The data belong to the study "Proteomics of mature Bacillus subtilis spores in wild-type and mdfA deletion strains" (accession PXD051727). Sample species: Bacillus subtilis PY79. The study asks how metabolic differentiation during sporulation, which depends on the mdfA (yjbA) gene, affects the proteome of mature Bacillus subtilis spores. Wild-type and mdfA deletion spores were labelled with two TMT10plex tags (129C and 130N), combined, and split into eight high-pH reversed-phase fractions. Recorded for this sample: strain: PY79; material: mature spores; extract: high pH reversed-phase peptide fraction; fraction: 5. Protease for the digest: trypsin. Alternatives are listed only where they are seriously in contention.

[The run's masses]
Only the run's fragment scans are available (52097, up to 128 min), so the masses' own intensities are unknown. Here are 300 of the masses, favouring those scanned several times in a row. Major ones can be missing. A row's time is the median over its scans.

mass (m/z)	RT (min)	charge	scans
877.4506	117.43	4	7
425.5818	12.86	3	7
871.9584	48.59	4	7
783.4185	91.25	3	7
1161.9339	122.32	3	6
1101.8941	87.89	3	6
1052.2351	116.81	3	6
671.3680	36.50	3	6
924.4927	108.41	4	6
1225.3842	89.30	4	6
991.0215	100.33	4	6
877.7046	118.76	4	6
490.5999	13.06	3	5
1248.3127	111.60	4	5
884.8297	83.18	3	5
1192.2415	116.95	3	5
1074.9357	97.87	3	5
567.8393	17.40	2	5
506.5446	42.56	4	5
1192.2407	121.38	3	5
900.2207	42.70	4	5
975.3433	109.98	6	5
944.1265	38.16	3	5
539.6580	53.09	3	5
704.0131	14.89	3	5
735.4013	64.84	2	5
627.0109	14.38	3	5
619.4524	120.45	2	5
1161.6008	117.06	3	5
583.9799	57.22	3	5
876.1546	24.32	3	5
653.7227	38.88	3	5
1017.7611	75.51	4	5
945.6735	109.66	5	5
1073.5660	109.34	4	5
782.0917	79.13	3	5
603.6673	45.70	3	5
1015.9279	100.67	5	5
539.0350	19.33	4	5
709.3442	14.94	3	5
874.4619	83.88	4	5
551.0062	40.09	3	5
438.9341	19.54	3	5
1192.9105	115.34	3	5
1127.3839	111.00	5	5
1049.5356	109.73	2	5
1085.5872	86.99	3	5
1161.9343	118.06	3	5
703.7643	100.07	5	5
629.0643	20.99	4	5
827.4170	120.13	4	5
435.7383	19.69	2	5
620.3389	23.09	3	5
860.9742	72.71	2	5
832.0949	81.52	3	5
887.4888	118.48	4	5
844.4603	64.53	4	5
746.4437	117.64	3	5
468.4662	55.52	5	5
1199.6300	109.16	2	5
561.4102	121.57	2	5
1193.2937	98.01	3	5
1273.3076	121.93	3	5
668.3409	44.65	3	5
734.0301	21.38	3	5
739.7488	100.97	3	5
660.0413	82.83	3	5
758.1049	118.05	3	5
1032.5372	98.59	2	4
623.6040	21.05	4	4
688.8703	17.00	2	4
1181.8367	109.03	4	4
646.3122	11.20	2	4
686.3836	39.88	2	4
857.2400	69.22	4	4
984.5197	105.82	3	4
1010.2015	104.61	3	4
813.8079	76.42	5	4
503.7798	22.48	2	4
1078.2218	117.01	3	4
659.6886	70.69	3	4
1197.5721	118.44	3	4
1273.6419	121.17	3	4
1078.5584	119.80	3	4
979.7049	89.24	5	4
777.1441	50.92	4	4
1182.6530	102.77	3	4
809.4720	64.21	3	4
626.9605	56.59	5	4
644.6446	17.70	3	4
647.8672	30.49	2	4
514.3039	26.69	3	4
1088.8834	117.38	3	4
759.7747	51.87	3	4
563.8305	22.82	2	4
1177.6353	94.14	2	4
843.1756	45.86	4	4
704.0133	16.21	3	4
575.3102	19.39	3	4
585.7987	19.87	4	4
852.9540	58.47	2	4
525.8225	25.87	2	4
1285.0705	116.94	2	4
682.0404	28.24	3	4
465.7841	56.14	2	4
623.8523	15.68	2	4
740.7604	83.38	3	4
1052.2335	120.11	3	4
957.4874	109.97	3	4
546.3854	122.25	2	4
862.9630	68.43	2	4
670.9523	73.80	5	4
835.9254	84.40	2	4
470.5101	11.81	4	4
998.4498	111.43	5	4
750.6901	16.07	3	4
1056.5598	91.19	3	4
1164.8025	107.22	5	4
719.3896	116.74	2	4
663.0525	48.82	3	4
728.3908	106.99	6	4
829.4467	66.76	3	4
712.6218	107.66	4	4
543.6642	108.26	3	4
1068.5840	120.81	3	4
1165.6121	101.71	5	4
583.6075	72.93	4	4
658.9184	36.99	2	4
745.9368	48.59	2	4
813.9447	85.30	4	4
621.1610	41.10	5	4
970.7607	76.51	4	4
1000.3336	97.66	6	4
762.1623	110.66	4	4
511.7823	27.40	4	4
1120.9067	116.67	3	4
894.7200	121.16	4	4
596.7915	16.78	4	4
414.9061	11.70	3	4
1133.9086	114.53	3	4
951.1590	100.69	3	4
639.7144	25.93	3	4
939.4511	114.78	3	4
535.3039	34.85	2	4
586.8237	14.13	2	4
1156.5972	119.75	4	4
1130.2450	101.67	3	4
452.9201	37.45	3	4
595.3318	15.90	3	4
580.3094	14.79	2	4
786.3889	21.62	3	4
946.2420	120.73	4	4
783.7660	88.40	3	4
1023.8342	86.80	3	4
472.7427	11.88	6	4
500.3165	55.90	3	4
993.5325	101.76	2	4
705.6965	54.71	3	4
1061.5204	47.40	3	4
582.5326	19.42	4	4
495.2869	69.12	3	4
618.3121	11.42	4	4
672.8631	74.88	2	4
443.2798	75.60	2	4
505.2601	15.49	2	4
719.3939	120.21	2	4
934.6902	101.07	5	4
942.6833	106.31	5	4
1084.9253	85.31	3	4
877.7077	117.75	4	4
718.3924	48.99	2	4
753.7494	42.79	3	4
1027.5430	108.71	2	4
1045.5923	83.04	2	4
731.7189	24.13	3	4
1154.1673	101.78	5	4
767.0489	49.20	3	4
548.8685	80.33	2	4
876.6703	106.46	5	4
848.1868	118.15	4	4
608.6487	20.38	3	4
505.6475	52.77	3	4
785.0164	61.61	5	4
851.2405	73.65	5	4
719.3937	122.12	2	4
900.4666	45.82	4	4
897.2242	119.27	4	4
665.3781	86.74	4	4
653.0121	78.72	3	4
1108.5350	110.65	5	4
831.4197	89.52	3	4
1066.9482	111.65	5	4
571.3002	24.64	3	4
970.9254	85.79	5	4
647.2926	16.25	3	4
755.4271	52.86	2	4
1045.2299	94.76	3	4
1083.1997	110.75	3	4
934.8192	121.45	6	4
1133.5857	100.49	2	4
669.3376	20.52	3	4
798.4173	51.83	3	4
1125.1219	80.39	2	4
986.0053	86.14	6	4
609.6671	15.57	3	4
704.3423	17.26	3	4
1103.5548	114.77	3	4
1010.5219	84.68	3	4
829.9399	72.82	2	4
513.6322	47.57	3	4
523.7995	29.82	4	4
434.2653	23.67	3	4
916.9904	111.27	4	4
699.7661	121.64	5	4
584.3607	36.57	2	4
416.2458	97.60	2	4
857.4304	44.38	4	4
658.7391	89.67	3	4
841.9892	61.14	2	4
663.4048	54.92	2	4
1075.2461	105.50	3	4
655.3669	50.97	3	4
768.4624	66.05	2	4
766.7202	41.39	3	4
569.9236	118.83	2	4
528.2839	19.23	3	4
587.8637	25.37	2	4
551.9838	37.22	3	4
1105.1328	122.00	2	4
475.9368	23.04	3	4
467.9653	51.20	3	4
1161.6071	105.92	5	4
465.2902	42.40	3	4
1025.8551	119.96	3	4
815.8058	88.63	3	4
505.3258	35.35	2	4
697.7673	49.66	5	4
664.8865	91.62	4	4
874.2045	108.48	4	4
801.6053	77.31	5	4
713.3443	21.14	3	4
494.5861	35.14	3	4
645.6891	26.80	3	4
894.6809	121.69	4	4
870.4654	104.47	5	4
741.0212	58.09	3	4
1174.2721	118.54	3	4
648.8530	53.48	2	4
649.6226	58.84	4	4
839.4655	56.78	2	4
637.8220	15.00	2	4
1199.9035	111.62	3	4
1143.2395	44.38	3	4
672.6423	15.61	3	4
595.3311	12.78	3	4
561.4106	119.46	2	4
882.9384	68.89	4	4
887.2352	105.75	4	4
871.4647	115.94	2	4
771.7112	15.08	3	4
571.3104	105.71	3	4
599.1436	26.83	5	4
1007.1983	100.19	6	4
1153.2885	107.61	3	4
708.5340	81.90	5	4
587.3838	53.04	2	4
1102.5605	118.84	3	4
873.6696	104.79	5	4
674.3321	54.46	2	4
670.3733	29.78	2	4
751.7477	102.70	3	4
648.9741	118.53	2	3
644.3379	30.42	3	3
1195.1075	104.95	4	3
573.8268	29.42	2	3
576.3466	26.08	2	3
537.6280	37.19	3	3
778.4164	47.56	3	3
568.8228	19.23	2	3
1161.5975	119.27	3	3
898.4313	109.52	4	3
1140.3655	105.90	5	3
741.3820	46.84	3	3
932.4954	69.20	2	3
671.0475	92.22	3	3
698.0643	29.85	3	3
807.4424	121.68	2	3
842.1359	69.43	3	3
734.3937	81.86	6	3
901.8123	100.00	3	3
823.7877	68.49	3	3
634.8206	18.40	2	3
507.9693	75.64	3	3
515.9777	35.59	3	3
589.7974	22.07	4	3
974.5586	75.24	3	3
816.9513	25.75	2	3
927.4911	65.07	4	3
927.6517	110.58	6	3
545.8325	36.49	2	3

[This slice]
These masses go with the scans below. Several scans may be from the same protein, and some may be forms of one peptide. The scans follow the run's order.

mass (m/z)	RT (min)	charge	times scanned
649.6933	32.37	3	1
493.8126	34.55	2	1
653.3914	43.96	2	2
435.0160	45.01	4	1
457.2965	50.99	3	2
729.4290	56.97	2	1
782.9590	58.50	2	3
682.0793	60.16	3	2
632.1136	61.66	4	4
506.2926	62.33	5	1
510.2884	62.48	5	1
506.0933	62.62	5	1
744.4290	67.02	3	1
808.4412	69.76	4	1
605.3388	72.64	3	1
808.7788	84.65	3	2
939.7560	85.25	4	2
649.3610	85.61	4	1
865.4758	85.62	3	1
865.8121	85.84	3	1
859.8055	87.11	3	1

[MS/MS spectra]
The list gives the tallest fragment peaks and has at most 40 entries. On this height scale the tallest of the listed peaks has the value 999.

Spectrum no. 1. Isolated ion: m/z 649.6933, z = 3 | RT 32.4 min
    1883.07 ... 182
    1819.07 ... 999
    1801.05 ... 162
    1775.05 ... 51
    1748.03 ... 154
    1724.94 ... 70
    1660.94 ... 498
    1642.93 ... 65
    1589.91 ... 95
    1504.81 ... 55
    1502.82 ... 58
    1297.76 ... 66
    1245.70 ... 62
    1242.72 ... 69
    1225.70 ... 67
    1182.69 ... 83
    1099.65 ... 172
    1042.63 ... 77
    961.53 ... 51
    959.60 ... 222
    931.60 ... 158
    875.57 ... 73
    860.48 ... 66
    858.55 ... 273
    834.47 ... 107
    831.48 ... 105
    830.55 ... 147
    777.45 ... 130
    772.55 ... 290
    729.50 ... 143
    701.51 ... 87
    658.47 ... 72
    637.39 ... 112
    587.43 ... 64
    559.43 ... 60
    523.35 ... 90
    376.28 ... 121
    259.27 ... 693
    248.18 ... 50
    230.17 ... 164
Proposed peptides:
1. [TMT6plex]-K[TMT6plex]AAETM[Oxidation]GM[Oxidation]NFK[TMT6plex] [99%]
Source protein: Bifunctional protein FolD (folD, P54382)
Explained peaks:
- y1, 376.28
- y2, 523.35
- y3, 637.39
- b1, 587.43
- b2, 658.47
- b3, 729.50
- b4, 858.55
- b5, 959.60
- y5-CH4SO, 777.45
- b6-CH4SO, 1042.63
- b7-CH4SO, 1099.65
- a1, 559.43
- a3, 701.51
- a4, 830.55
- a5, 931.60
- cleaved tag, 230.17

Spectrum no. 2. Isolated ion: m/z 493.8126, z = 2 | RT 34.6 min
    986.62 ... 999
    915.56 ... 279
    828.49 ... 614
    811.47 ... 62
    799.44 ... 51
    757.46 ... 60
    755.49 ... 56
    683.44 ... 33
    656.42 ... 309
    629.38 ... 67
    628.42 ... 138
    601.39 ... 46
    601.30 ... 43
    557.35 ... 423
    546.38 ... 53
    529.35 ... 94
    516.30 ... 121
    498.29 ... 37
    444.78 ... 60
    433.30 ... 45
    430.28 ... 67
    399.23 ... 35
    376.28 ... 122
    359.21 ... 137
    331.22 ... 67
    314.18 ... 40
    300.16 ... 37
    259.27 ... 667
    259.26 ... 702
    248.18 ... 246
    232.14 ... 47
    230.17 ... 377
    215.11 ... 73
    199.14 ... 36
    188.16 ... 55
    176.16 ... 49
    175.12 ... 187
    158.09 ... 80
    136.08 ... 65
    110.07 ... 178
Proposed peptides:
1. [TMT6plex]-EVVVVGR [99%]
Source protein: Bifunctional protein FolD (folD, P54382)
Explained peaks:
- y1, 175.12
- y2, 232.14
- y4, 430.28
- y5, 529.35
- y6, 628.42
- b1, 359.21
- b3, 557.35
- b4, 656.42
- b5, 755.49
- y1-NH3, 158.09
- y2-NH3, 215.11
- y3-NH3, 314.18
- a1, 331.22
- precursor, 986.62
- cleaved tag, 230.17

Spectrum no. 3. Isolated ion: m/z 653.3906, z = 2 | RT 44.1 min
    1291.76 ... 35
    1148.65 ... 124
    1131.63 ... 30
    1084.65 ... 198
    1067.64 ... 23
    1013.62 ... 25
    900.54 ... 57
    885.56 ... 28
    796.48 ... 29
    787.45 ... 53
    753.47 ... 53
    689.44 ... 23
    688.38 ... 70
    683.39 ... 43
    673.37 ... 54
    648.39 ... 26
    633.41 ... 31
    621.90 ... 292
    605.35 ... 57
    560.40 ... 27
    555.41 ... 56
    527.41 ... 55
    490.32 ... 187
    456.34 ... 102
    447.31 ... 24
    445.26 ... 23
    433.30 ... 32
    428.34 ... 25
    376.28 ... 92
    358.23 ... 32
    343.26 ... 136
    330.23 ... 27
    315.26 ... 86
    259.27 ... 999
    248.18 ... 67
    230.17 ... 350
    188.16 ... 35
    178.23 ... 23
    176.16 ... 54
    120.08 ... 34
Proposed peptides:
1. [TMT6plex]-TNIDLSGK[TMT6plex] [90%]
Source protein: Bifunctional protein FolD (folD, P54382)
Explained peaks:
- y1, 376.28
- y2, 433.30
- y4, 633.41
- b2, 445.26
- b4, 673.37
- cleaved tag, 230.17

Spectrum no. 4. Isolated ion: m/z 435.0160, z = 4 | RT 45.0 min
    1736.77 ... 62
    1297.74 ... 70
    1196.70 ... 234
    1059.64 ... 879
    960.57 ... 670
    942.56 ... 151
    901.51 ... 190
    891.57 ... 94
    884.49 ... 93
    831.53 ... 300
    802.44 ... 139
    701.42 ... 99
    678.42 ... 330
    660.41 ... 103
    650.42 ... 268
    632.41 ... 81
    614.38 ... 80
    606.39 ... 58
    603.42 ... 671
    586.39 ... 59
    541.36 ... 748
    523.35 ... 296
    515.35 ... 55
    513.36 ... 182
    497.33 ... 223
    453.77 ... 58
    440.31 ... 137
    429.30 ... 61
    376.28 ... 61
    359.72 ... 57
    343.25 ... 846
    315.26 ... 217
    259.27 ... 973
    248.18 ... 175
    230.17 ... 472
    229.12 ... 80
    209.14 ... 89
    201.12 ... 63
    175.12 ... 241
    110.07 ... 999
Proposed peptides:
1. [TMT6plex]-LPTHVEIDAK[TMT6plex]R [99%]
Source protein: Endoribonuclease EndoA (ndoA, P96622)
Explained peaks:
- y1, 175.12
- y3, 603.42
- y4(2+), 359.72
- y5, 831.53
- y6, 960.57
- y7, 1059.64
- y8, 1196.70
- y9, 1297.74
- b1, 343.25
- b2, 440.31
- b3, 541.36
- b4, 678.42
- b6(2+), 453.77
- y2-NH3, 515.35
- y3-NH3, 586.39
- y4-NH3, 701.42
- y6-H2O, 942.56
- b3-H2O, 523.35
- b4-H2O, 660.41
- a1, 315.26
- a3, 513.36
- a4, 650.42
- internal-VE-CO, 201.12
- internal-VE, 229.12
- internal-AK[TMT6plex], 429.30
- H immonium, 110.07
- cleaved tag, 230.17

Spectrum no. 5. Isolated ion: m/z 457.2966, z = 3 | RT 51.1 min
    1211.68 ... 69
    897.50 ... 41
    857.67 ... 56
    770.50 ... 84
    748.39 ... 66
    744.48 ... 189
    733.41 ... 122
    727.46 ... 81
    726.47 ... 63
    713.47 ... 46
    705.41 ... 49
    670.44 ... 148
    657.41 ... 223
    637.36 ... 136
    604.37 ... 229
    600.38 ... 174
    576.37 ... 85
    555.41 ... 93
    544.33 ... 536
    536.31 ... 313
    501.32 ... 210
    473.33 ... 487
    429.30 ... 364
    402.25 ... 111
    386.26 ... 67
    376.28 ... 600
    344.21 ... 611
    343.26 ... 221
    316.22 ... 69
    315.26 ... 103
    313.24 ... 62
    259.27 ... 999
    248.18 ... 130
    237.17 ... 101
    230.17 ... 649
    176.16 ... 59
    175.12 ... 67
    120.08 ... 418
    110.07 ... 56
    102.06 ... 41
Proposed peptides:
1. K[TMT6plex]ADILVVAVGR [98%]
Source protein: Bifunctional protein FolD (folD, P54382)
Explained peaks:
- y1, 175.12
- y4, 402.25
- y5, 501.32
- y6, 600.38
- y7, 713.47
- b2, 429.30
- b3, 544.33
- b4, 657.41
- b5, 770.50
- cleaved tag, 230.17

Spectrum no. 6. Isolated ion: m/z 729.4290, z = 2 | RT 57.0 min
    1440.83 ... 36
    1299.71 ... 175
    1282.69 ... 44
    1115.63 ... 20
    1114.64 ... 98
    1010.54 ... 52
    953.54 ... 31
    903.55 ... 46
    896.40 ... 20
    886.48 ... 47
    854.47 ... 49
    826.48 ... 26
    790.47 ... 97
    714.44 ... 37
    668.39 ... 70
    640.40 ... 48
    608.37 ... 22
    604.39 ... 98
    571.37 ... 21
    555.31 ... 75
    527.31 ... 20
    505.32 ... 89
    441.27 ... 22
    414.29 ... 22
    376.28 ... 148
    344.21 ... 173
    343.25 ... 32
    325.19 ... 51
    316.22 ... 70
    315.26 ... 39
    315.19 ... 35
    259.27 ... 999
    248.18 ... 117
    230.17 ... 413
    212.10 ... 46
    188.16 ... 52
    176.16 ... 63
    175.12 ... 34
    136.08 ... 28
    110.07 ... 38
Proposed peptides:
1. [TMT6plex]-NPNLWVEK[TMT6plex] [99%]
Source protein: Spore germination protein KA (gerKA, P49939)
Explained peaks:
- y1, 376.28
- y2, 505.32
- y3, 604.39
- y4, 790.47
- y5, 903.55
- y7, 1114.64
- b1, 344.21
- b2, 441.27
- b3, 555.31
- b4, 668.39
- b5, 854.47
- b6, 953.54
- a1, 316.22
- a3, 527.31
- a4, 640.40
- a5, 826.48
- internal-PNL, 325.19
- cleaved tag, 230.17

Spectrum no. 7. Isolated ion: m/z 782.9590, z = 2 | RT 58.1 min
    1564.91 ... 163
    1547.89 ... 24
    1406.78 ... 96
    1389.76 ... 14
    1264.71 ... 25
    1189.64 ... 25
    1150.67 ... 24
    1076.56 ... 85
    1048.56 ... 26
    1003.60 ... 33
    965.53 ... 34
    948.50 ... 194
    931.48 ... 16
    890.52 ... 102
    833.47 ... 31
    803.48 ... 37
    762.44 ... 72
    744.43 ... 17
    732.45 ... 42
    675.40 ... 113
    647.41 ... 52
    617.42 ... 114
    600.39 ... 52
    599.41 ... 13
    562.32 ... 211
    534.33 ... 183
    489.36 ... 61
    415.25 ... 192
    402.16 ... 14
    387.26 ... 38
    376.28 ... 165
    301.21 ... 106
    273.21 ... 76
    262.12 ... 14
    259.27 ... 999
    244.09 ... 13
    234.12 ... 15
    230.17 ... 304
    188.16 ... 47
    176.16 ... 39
Proposed peptides:
1. [TMT6plex]-ANFISADQIK[TMT6plex] [99%]
Source protein: Bifunctional protein FolD (folD, P54382)
Explained peaks:
- y1, 376.28
- y2, 489.36
- y3, 617.42
- y4, 732.45
- y5, 803.48
- y6, 890.52
- y7, 1003.60
- y8, 1150.67
- y9, 1264.71
- b1, 301.21
- b2, 415.25
- b3, 562.32
- b4, 675.40
- b5, 762.44
- b6, 833.47
- b7, 948.50
- b8, 1076.56
- b9, 1189.64
- y3-H2O, 599.41
- y3-NH3, 600.39
- b5-H2O, 744.43
- b7-NH3, 931.48
- a1, 273.21
- a2, 387.26
- a3, 534.33
- a4, 647.41
- a8, 1048.56
- precursor, 1564.91
- internal-NF-CO, 234.12
- internal-DQ, 244.09
- internal-NF, 262.12
- internal-SADQ, 402.16
- cleaved tag, 230.17

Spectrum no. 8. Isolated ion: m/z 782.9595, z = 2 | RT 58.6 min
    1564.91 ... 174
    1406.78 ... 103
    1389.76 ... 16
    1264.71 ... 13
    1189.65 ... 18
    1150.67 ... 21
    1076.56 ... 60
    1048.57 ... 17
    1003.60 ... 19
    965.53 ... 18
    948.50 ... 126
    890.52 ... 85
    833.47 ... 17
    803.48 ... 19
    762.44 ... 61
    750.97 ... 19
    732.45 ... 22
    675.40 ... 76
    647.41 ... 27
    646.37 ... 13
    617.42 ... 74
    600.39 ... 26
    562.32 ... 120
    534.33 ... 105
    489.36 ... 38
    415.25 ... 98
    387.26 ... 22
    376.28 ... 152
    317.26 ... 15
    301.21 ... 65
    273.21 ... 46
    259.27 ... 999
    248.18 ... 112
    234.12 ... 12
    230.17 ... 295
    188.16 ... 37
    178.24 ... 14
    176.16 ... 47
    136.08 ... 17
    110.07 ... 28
Same precursor as scan 7. Shared peaks include scan 7's y2, y3, y4, y5, y6, y7, y8 and y9.
Proposed peptides:
1. [TMT6plex]-ANFISADQIK[TMT6plex] [99%]
Source protein: Bifunctional protein FolD (folD, P54382)
Explained peaks:
- y1, 376.28
- y2, 489.36
- y3, 617.42
- y4, 732.45
- y5, 803.48
- y6, 890.52
- y7, 1003.60
- y8, 1150.67
- y9, 1264.71
- b1, 301.21
- b2, 415.25
- b3, 562.32
- b4, 675.40
- b5, 762.44
- b6, 833.47
- b7, 948.50
- b8, 1076.56
- b9, 1189.65
- y3-NH3, 600.39
- a1, 273.21
- a2, 387.26
- a3, 534.33
- a4, 647.41
- a8, 1048.57
- precursor, 1564.91
- cleaved tag, 230.17

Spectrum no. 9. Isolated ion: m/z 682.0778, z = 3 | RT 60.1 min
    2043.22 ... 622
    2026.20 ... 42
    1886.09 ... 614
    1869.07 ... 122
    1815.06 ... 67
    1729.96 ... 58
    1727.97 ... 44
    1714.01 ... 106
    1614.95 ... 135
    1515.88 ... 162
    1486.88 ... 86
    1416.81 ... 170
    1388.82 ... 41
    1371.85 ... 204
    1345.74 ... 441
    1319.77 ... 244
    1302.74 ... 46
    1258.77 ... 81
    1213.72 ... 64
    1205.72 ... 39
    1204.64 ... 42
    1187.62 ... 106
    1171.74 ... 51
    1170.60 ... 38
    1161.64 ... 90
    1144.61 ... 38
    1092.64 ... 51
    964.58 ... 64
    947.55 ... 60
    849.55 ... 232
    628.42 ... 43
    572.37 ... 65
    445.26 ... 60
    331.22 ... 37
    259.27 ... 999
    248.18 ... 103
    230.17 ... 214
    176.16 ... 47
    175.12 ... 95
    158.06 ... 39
Against scan 3, the neutral mass is about 738.44 Da heavier. The peaks in common include scan 3's b2. Shifted by that mass: that scan's y2 to 1171.74 (y9 here), y4 to 1371.85 (y11 here).
Proposed peptides:
1. [TMT6plex]-TNIDLSGK[TMT6plex]EVVVVGR [99%]
Source protein: Bifunctional protein FolD (folD, P54382)
Explained peaks:
- y1, 175.12
- y6, 628.42
- y9, 1171.74
- y10, 1258.77
- y11, 1371.85
- y12, 1486.88
- b1, 331.22
- b2, 445.26
- b9, 1416.81
- b10, 1515.88
- b11, 1614.95
- b12, 1714.01
- a9, 1388.82
- cleaved tag, 230.17

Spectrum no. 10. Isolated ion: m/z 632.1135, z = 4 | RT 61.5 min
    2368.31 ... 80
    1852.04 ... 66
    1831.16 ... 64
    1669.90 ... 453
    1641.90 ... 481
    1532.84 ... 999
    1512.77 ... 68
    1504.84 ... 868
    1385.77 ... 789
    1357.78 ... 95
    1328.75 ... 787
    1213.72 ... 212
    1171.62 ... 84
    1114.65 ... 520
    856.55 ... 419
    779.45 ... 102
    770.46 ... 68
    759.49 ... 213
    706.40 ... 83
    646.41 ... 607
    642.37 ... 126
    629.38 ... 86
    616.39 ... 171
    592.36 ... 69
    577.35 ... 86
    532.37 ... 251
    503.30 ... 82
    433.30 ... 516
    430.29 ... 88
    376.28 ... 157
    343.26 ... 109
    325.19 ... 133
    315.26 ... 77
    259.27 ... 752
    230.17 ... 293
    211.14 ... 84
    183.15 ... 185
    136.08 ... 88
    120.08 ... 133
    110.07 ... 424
Proposed peptides:
1. [TMT6plex]-ISPDK[TMT6plex]DVDGFHPLNVGK[TMT6plex] [99%]
Source protein: Bifunctional protein FolD (folD, P54382)
Explained peaks:
- y1, 376.28
- y2, 433.30
- y3, 532.37
- y4, 646.41
- y5, 759.49
- y6, 856.55
- y11(2+), 706.40
- b1, 343.26
- b2, 430.29
- b4, 642.37
- b6, 1114.65
- b7, 1213.72
- b8, 1328.75
- b9, 1385.77
- b10, 1532.84
- b11, 1669.90
- y4-NH3, 629.38
- a1, 315.26
- a9, 1357.78
- a10, 1504.84
- a11, 1641.90
- internal-PL-CO, 183.15
- internal-PL, 211.14
- internal-PLN, 325.19
- H immonium, 110.07
- F immonium, 120.08
- cleaved tag, 230.17

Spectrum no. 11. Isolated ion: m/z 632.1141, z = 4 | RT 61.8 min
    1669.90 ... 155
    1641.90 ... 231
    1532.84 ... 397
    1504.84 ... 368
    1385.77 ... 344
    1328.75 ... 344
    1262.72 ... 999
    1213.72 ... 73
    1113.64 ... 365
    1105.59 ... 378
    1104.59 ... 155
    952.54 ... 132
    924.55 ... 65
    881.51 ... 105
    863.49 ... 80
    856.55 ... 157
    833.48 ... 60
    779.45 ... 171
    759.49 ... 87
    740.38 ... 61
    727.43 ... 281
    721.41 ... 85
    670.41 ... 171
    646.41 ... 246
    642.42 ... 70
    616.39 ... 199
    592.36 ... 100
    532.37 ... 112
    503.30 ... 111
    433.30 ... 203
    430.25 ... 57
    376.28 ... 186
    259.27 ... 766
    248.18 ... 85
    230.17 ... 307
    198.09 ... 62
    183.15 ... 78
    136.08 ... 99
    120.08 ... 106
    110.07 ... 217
The same precursor as scan 10 and at about the same time. The peaks in common include scan 10's b10, b11, y1, y2, y3, y4, y5 and y6.
Proposed peptides:
1. [TMT6plex]-ISPDK[TMT6plex]DVDGFHPLNVGK[TMT6plex] [99%]
Source protein: Bifunctional protein FolD (folD, P54382)
Explained peaks:
- y1, 376.28
- y2, 433.30
- y3, 532.37
- y4, 646.41
- y5, 759.49
- y6, 856.55
- b7, 1213.72
- b8, 1328.75
- b9, 1385.77
- b10, 1532.84
- b11, 1669.90
- a10, 1504.84
- a11, 1641.90
- H immonium, 110.07
- F immonium, 120.08
- cleaved tag, 230.17

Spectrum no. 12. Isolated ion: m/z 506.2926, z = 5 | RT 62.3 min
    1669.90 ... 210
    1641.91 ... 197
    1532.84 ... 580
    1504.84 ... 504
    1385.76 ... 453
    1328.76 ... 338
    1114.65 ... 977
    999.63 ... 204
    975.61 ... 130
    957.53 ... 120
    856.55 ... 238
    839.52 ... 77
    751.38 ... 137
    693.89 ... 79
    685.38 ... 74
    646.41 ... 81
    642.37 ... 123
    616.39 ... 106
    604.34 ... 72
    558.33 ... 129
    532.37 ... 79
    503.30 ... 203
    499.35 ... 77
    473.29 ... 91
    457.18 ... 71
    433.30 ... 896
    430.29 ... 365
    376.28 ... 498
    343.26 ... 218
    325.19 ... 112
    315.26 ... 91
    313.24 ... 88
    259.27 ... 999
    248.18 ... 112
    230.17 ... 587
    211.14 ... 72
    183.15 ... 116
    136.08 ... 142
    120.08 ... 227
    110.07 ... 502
Proposed peptides:
1. [TMT6plex]-ISPDK[TMT6plex]DVDGFHPLNVGK[TMT6plex] isolated at M+2 [99%]
Source protein: Bifunctional protein FolD (folD, P54382)
Explained peaks:
- y1, 376.28
- y2, 433.30
- y3, 532.37
- y4, 646.41
- y6, 856.55
- b1, 343.26
- b2, 430.29
- b4, 642.37
- b5, 999.63
- b6, 1114.65
- b8, 1328.76
- b9, 1385.76
- b10, 1532.84
- b11, 1669.90
- y6-NH3, 839.52
- a1, 315.26
- a3, 499.35
- a10, 1504.84
- a11, 1641.91
- internal-PL-CO, 183.15
- internal-PL, 211.14
- internal-PLN, 325.19
- internal-DGFH, 457.18
- internal-DK[TMT6plex], 473.29
- internal-PDK[TMT6plex]D, 685.38
- H immonium, 110.07
- F immonium, 120.08
- cleaved tag, 230.17

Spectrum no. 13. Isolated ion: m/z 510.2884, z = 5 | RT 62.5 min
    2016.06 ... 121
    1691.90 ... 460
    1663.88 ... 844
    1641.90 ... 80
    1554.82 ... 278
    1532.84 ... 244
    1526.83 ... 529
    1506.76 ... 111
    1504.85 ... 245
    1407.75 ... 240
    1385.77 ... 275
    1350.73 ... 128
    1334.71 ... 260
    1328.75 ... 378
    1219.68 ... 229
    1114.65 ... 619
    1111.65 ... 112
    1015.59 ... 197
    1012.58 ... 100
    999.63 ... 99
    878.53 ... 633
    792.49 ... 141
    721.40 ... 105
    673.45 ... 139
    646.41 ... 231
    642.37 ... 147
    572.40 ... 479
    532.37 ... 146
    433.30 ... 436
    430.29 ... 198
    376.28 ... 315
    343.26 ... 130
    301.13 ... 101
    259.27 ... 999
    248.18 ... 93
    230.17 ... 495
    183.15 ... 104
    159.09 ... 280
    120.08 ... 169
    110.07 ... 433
Proposed peptides: unassigned

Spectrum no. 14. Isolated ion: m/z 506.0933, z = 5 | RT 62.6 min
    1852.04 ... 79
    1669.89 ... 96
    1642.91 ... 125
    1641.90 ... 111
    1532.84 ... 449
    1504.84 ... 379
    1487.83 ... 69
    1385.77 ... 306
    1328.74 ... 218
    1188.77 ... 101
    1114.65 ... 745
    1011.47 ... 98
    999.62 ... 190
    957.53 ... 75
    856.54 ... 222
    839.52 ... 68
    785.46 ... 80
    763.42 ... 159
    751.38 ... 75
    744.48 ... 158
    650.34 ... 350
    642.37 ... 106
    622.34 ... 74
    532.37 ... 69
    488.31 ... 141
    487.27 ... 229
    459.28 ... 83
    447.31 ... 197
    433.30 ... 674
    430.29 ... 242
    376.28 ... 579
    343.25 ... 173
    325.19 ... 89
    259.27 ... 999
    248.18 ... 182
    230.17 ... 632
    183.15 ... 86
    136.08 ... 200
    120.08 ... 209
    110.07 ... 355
Proposed peptides:
1. [TMT6plex]-ISPDK[TMT6plex]DVDGFHPLNVGK[TMT6plex] isolated at M+1 [99%]
Source protein: Bifunctional protein FolD (folD, P54382)
Explained peaks:
- y1, 376.28
- y2, 433.30
- y3, 532.37
- y6, 856.54
- b1, 343.25
- b2, 430.29
- b4, 642.37
- b5, 999.62
- b6, 1114.65
- b8, 1328.74
- b9, 1385.77
- b10, 1532.84
- b11, 1669.89
- y6-NH3, 839.52
- a10, 1504.84
- a11, 1641.90
- internal-PLN, 325.19
- H immonium, 110.07
- F immonium, 120.08
- cleaved tag, 230.17
- a11 isotope, 1642.91

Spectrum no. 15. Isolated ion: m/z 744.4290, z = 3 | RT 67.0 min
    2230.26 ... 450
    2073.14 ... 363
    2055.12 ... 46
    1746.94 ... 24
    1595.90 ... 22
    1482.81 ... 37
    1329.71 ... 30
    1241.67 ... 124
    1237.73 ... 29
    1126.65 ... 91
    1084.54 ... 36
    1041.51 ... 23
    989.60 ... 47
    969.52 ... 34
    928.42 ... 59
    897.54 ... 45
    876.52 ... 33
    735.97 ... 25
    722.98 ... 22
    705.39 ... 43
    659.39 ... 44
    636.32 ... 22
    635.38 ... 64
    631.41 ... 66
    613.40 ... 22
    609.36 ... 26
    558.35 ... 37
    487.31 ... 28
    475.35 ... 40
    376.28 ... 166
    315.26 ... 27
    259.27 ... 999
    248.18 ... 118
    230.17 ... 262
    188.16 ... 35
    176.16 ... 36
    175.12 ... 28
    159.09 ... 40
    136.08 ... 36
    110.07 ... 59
Proposed peptides:
1. [TMT6plex]-GSLATVRPDDLGAIC[Carbamidomethyl]VK[TMT6plex] isolated at M+1 [99%]
Source protein: 3-ketoacyl-CoA thiolase (fadA, O32177)
Explained peaks:
- y1, 376.28
- y2, 475.35
- y3, 635.38
- y6, 876.52
- y7, 989.60
- b3, 487.31
- b4, 558.35
- b5, 659.39
- b9, 1126.65
- b10, 1241.67
- b13, 1482.81
- b14, 1595.90
- b7-NH3, 897.54
- precursor, 2230.26
- cleaved tag, 230.17

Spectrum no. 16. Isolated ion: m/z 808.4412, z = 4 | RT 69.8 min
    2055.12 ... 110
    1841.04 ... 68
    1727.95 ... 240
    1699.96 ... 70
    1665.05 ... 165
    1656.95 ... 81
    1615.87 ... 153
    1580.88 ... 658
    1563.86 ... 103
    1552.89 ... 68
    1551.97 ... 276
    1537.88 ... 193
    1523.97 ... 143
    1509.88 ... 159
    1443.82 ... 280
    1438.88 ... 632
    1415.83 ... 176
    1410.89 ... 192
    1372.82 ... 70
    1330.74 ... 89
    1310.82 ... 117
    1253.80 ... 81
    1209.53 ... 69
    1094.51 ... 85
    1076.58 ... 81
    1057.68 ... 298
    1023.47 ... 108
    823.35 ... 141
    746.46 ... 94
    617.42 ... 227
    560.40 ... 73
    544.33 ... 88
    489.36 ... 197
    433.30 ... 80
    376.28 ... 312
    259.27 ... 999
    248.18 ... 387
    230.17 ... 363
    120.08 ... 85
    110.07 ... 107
Proposed peptides:
1. [TMT6plex]-SNIVGK[TMT6plex]PVGQLLLNEN[Deamidated]ATVTYC[Carbamidomethyl]HSR isolated at M+1 [85%]
Source protein: Bifunctional protein FolD (folD, P54382)
Explained peaks:
- y6, 823.35
- y8, 1023.47
- y9, 1094.51
- y10, 1209.53
- b3, 544.33
- b6, 1057.68
- b8, 1253.80
- b9, 1310.82
- b10, 1438.88
- b11, 1551.97
- b12, 1665.05
- a10, 1410.89
- a11, 1523.97
- H immonium, 110.07
- cleaved tag, 230.17

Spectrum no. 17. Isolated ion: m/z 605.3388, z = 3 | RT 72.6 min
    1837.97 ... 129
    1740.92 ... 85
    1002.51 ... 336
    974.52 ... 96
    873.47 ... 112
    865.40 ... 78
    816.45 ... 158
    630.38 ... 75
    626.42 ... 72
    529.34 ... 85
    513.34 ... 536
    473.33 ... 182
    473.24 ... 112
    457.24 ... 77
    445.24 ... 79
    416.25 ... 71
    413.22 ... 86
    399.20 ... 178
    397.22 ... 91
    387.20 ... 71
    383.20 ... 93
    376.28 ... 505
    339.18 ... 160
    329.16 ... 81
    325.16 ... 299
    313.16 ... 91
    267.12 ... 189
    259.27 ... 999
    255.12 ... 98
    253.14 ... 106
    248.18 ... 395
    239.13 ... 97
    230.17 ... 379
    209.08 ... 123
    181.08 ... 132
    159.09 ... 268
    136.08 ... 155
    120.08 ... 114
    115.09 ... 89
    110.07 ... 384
Proposed peptides:
1. [TMT6plex]-WLTADGEWIHK[TMT6plex] [99%]
Source protein: Carboxy-terminal processing protease CtpA (ctpA, O34666)
Explained peaks:
- y1, 376.28
- y2, 513.34
- y3, 626.42
- b1, 416.25
- b2, 529.34
- b3, 630.38
- b5, 816.45
- b6, 873.47
- b7, 1002.51
- a7, 974.52
- H immonium, 110.07
- W immonium, 159.09
- cleaved tag, 230.17

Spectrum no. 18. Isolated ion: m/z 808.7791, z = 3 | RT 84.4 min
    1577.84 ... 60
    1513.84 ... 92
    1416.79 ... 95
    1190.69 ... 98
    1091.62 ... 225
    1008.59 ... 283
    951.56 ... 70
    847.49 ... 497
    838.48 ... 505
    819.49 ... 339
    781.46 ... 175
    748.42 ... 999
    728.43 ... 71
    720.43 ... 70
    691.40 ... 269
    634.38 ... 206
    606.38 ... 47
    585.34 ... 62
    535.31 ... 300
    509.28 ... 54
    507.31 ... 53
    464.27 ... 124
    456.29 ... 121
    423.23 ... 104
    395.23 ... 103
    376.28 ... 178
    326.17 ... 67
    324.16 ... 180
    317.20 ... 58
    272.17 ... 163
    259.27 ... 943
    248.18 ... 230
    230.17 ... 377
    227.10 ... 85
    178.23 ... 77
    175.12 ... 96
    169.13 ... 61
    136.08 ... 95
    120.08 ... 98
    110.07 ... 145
Proposed peptides:
1. [TMT6plex]-SFAVGGVPPEVM[Oxidation]GIGPVEAIPR [99%]
Source protein: 3-ketoacyl-CoA thiolase (fadA, O32177)
Explained peaks:
- y1, 175.12
- y2, 272.17
- y4, 456.29
- y5, 585.34
- y7, 781.46
- y8, 838.48
- y9, 951.56
- y10, 1008.59
- y15, 1577.84
- b1, 317.20
- b2, 464.27
- b3, 535.31
- b4, 634.38
- b5, 691.40
- b6, 748.42
- b7, 847.49
- y11-CH4SO, 1091.62
- y12-CH4SO, 1190.69
- y14-CH4SO, 1416.79
- y15-CH4SO, 1513.84
- a3, 507.31
- a4, 606.38
- a6, 720.43
- a7, 819.49
- internal-PE, 227.10
- internal-PPE, 324.16
- internal-PEV, 326.17
- internal-VPPE, 423.23
- F immonium, 120.08
- cleaved tag, 230.17

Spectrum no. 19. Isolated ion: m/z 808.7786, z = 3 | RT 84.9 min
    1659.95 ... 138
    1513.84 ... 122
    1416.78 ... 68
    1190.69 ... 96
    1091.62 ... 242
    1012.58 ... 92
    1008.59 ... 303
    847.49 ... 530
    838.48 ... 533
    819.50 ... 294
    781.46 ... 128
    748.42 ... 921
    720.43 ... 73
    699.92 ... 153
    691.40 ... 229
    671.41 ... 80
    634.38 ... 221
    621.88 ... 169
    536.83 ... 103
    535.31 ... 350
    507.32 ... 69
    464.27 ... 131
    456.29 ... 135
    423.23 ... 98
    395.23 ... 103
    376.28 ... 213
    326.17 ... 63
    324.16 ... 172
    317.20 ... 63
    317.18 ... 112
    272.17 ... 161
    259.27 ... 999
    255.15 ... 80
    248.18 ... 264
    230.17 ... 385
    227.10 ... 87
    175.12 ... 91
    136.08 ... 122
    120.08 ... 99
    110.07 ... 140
The same precursor as scan 18. Recurring here: that scan's b6, b7, y1, y2, y4, y7, y8 and y10.
Proposed peptides:
1. [TMT6plex]-SFAVGGVPPEVM[Oxidation]GIGPVEAIPR [99%]
Source protein: 3-ketoacyl-CoA thiolase (fadA, O32177)
Explained peaks:
- y1, 175.12
- y2, 272.17
- y4, 456.29
- y7, 781.46
- y8, 838.48
- y10, 1008.59
- b1, 317.20
- b2, 464.27
- b3, 535.31
- b4, 634.38
- b5, 691.40
- b6, 748.42
- b7, 847.49
- y2-NH3, 255.15
- y11-CH4SO, 1091.62
- y12-CH4SO, 1190.69
- y14-CH4SO, 1416.78
- y15-CH4SO, 1513.84
- a3, 507.32
- a6, 720.43
- a7, 819.50
- internal-PE, 227.10
- internal-PPE, 324.16
- internal-PEV, 326.17
- internal-VPPE, 423.23
- F immonium, 120.08
- cleaved tag, 230.17

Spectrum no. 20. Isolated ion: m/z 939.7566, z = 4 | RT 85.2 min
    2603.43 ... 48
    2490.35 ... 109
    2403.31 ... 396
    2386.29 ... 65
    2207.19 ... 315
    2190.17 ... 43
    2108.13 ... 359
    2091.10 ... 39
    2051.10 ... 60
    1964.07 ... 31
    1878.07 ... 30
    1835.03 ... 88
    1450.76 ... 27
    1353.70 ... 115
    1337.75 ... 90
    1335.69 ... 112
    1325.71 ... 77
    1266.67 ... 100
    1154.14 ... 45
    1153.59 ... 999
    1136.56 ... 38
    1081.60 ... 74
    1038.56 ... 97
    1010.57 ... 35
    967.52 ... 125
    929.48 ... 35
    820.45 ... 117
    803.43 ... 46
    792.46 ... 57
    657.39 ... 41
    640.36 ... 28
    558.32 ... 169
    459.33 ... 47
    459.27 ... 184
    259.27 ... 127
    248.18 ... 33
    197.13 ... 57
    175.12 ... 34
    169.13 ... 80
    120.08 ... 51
Proposed peptides:
1. [TMT6plex]-RGDVYFADLSPVVGSEQGGVRPVLVIQNDIGNR [99%]
Source protein: Endoribonuclease EndoA (ndoA, P96622)
Explained peaks:
- y1, 175.12
- y4, 459.27
- y8, 929.48
- y12, 1337.75
- y17, 1835.03
- y18, 1964.07
- y19, 2051.10
- y20, 2108.13
- y21, 2207.19
- y23, 2403.31
- y24, 2490.35
- y25, 2603.43
- b3, 558.32
- b4, 657.39
- b5, 820.45
- b6, 967.52
- b7, 1038.56
- b8, 1153.59
- b9, 1266.67
- b10, 1353.70
- b11, 1450.76
- y20-NH3, 2091.10
- y21-NH3, 2190.17
- y23-NH3, 2386.29
- b4-NH3, 640.36
- b5-NH3, 803.43
- b8-NH3, 1136.56
- b10-H2O, 1335.69
- a5, 792.46
- a7, 1010.57
- a10, 1325.71
- internal-PV-CO, 169.13
- internal-PV, 197.13
- F immonium, 120.08

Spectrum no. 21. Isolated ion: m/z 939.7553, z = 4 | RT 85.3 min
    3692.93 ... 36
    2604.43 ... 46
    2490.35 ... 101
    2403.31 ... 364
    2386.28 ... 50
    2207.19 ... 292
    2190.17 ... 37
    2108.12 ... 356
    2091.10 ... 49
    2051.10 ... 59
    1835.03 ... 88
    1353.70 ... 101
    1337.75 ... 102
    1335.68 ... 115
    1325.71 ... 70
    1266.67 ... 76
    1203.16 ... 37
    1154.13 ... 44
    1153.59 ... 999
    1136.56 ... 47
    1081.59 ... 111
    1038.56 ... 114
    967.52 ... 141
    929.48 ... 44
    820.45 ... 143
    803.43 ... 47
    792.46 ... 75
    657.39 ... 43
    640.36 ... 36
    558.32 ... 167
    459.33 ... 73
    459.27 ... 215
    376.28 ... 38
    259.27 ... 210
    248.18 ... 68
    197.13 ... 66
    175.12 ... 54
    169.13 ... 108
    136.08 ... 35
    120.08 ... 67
The same precursor as scan 20 and at about the same time. Shared peaks include scan 20's y8, y12, y17, y19, y20, y21, y23 and y24.
Proposed peptides:
1. [TMT6plex]-RGDVYFADLSPVVGSEQGGVRPVLVIQNDIGNR [99%]
Source protein: Endoribonuclease EndoA (ndoA, P96622)
Explained peaks:
- y1, 175.12
- y4, 459.27
- y8, 929.48
- y12, 1337.75
- y17, 1835.03
- y19, 2051.10
- y20, 2108.12
- y21, 2207.19
- y23, 2403.31
- y24, 2490.35
- b3, 558.32
- b4, 657.39
- b5, 820.45
- b6, 967.52
- b7, 1038.56
- b8, 1153.59
- b9, 1266.67
- b10, 1353.70
- y20-NH3, 2091.10
- y21-NH3, 2190.17
- y23-NH3, 2386.28
- b4-NH3, 640.36
- b5-NH3, 803.43
- b8-NH3, 1136.56
- b10-H2O, 1335.68
- a5, 792.46
- a10, 1325.71
- internal-PV-CO, 169.13
- internal-PV, 197.13
- F immonium, 120.08
- Y immonium, 136.08

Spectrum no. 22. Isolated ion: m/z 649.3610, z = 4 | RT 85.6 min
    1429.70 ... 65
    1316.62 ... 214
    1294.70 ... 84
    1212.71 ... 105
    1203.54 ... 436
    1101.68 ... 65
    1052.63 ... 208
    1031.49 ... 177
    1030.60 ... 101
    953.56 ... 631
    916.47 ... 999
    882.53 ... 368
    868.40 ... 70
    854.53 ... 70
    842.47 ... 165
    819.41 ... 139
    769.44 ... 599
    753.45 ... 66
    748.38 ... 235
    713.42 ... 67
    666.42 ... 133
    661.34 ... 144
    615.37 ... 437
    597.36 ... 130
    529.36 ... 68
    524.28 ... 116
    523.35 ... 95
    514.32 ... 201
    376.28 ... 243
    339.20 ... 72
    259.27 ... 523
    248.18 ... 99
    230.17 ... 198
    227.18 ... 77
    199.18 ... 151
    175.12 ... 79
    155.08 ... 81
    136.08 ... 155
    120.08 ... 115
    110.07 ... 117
Proposed peptides:
1. [TMT6plex]-QGVTPGLAVILIGDDPASHSYVR [99%]
Source protein: Bifunctional protein FolD (folD, P54382)
Explained peaks:
- y1, 175.12
- y4, 524.28
- y5, 661.34
- y6, 748.38
- y7, 819.41
- y8, 916.47
- y9, 1031.49
- y11, 1203.54
- y12, 1316.62
- y13, 1429.70
- b3, 514.32
- b4, 615.37
- b6, 769.44
- b7, 882.53
- b8, 953.56
- b9, 1052.63
- b4-H2O, 597.36
- a7, 854.53
- internal-PG, 155.08
- internal-IL-CO, 199.18
- internal-IL, 227.18
- internal-PGLA, 339.20
- H immonium, 110.07
- Y immonium, 136.08
- cleaved tag, 230.17

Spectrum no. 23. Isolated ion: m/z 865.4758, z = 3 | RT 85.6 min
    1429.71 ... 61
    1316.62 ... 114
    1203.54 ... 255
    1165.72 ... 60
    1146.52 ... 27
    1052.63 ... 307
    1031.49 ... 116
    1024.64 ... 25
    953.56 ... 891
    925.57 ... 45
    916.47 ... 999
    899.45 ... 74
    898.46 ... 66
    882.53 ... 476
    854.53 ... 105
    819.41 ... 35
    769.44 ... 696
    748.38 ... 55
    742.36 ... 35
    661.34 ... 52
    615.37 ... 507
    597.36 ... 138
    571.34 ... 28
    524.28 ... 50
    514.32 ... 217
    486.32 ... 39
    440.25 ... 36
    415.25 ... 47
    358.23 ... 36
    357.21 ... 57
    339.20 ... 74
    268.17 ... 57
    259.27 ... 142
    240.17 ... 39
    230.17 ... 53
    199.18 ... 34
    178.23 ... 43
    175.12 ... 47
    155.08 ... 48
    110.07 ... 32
The same neutral mass as scan 22, at another charge and at about the same time. Recurring here: that scan's y5, y6, y7, y8, y9, y11, y12 and y13.
Proposed peptides:
1. [TMT6plex]-QGVTPGLAVILIGDDPASHSYVR [99%]
Source protein: Bifunctional protein FolD (folD, P54382)
Explained peaks:
- y1, 175.12
- y4, 524.28
- y5, 661.34
- y6, 748.38
- y7, 819.41
- y8, 916.47
- y9, 1031.49
- y10, 1146.52
- y11, 1203.54
- y12, 1316.62
- y13, 1429.71
- b1, 358.23
- b2, 415.25
- b3, 514.32
- b4, 615.37
- b6, 769.44
- b7, 882.53
- b8, 953.56
- b9, 1052.63
- b10, 1165.72
- y8-H2O, 898.46
- y8-NH3, 899.45
- b4-H2O, 597.36
- a3, 486.32
- a7, 854.53
- a8, 925.57
- a9, 1024.64
- internal-PG, 155.08
- internal-PGL, 268.17
- internal-PGLA, 339.20
- H immonium, 110.07
- cleaved tag, 230.17

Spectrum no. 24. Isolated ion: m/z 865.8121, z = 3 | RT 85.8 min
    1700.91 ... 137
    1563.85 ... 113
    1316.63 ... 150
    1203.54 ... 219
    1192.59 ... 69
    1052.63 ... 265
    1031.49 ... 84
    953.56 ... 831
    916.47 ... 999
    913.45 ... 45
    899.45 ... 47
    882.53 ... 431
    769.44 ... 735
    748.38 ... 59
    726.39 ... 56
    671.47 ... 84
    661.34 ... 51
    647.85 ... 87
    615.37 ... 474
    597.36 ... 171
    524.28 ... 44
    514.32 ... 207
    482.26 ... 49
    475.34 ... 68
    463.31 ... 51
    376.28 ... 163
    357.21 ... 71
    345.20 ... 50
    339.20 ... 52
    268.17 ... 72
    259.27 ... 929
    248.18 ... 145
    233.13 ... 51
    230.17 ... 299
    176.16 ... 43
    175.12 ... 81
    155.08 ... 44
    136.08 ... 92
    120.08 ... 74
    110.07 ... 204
Proposed peptides:
1. [TMT6plex]-QGVTPGLAVILIGDDPASHSYVR isolated at M+1 [99%]
Source protein: Bifunctional protein FolD (folD, P54382)
Explained peaks:
- y1, 175.12
- y4, 524.28
- y5, 661.34
- y6, 748.38
- y8, 916.47
- y9, 1031.49
- y11, 1203.54
- y12, 1316.63
- b3, 514.32
- b4, 615.37
- b6, 769.44
- b7, 882.53
- b8, 953.56
- b9, 1052.63
- b4-H2O, 597.36
- internal-PG, 155.08
- internal-PGL, 268.17
- internal-PGLA, 339.20
- H immonium, 110.07
- Y immonium, 136.08
- cleaved tag, 230.17

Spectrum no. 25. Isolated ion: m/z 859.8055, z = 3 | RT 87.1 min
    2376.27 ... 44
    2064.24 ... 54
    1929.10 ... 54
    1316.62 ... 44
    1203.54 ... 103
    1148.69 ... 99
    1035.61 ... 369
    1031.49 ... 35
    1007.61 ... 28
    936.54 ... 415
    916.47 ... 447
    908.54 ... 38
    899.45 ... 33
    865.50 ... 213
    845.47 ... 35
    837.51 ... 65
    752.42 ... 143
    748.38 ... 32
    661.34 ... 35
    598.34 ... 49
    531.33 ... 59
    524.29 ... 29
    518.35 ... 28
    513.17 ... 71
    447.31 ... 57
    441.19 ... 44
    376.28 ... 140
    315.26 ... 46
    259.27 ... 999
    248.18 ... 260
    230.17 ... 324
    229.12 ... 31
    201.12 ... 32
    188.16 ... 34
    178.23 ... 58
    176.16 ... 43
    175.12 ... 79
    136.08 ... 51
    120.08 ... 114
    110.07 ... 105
Against scan 23, the neutral mass is about 17.01 Da lighter. Recurring here: that scan's y1, y4, y5, y6, y8, y9, y11 and y12. Moved by the same mass: scan 23's b4 to 598.34, b6 to 752.42, b7 to 865.50, b8 to 936.54, b9 to 1035.61.
Proposed peptides:
1. [TMT6plex]-Q[Ammonia-loss]GVTPGLAVILIGDDPASHSYVR [70%]
Source protein: Bifunctional protein FolD (folD, P54382), if the peptide is right
Explained peaks:
- y1, 175.12
- y4, 524.29
- y5, 661.34
- y6, 748.38
- y8, 916.47
- y9, 1031.49
- y11, 1203.54
- y12, 1316.62
- b4, 598.34
- b6, 752.42
- b7, 865.50
- b8, 936.54
- b9, 1035.61
- b10, 1148.69
- y8-NH3, 899.45
- a7, 837.51
- a8, 908.54
- a9, 1007.61
- internal-VT, 201.12
- H immonium, 110.07
- Y immonium, 136.08
- cleaved tag, 230.17

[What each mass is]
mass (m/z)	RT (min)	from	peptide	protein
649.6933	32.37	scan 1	[TMT6plex]-K[TMT6plex]AAETM[Oxidation]GM[Oxidation]NFK[TMT6plex]	folD
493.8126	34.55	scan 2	[TMT6plex]-EVVVVGR	folD
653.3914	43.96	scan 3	[TMT6plex]-TNIDLSGK[TMT6plex]	folD
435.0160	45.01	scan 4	[TMT6plex]-LPTHVEIDAK[TMT6plex]R	ndoA
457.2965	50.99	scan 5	K[TMT6plex]ADILVVAVGR	folD
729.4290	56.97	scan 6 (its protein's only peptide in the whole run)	[TMT6plex]-NPNLWVEK[TMT6plex]	gerKA (rests on one peptide)
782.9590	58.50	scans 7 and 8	[TMT6plex]-ANFISADQIK[TMT6plex]	folD
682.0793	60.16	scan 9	[TMT6plex]-TNIDLSGK[TMT6plex]EVVVVGR	folD
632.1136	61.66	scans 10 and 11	[TMT6plex]-ISPDK[TMT6plex]DVDGFHPLNVGK[TMT6plex]	folD
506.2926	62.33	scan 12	[TMT6plex]-ISPDK[TMT6plex]DVDGFHPLNVGK[TMT6plex] isolated at M+2	folD
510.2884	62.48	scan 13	no label	-
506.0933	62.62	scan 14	[TMT6plex]-ISPDK[TMT6plex]DVDGFHPLNVGK[TMT6plex] isolated at M+1	folD
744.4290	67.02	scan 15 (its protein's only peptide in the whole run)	[TMT6plex]-GSLATVRPDDLGAIC[Carbamidomethyl]VK[TMT6plex] isolated at M+1	fadA (rests on one peptide)
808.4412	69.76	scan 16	[TMT6plex]-SNIVGK[TMT6plex]PVGQLLLNEN[Deamidated]ATVTYC[Carbamidomethyl]HSR isolated at M+1	folD
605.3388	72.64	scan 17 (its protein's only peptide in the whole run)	[TMT6plex]-WLTADGEWIHK[TMT6plex]	ctpA (rests on one peptide)
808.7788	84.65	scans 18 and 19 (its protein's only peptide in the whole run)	[TMT6plex]-SFAVGGVPPEVM[Oxidation]GIGPVEAIPR	fadA (rests on one peptide)
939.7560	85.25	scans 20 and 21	[TMT6plex]-RGDVYFADLSPVVGSEQGGVRPVLVIQNDIGNR	ndoA
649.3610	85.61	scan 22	[TMT6plex]-QGVTPGLAVILIGDDPASHSYVR	folD
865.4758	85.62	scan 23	[TMT6plex]-QGVTPGLAVILIGDDPASHSYVR	folD
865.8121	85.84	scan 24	[TMT6plex]-QGVTPGLAVILIGDDPASHSYVR isolated at M+1	folD
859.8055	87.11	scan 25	[TMT6plex]-Q[Ammonia-loss]GVTPGLAVILIGDDPASHSYVR (uncertain)	folD, if the peptide is right

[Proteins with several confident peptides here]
- Scans 1, 2, 3, 5, 7, 8, 9, 10, 11, 12, 14, 16, 22, 23 and 24: 9 peptides of Bifunctional protein FolD (folD, P54382). These scans cover residues 29-51, 55-65, 113-129, 152-191 and 201-221 of its 283 residues. Scan 25 may belong here too.
- Scans 4, 20 and 21: 2 peptides of Endoribonuclease EndoA (ndoA, P96622). These scans cover residues 5-37 and 56-66 of its 116 residues.
- Scans 15, 18 and 19: 2 peptides of 3-ketoacyl-CoA thiolase (fadA, O32177). These scans cover residues 20-36 and 276-297 of its 391 residues.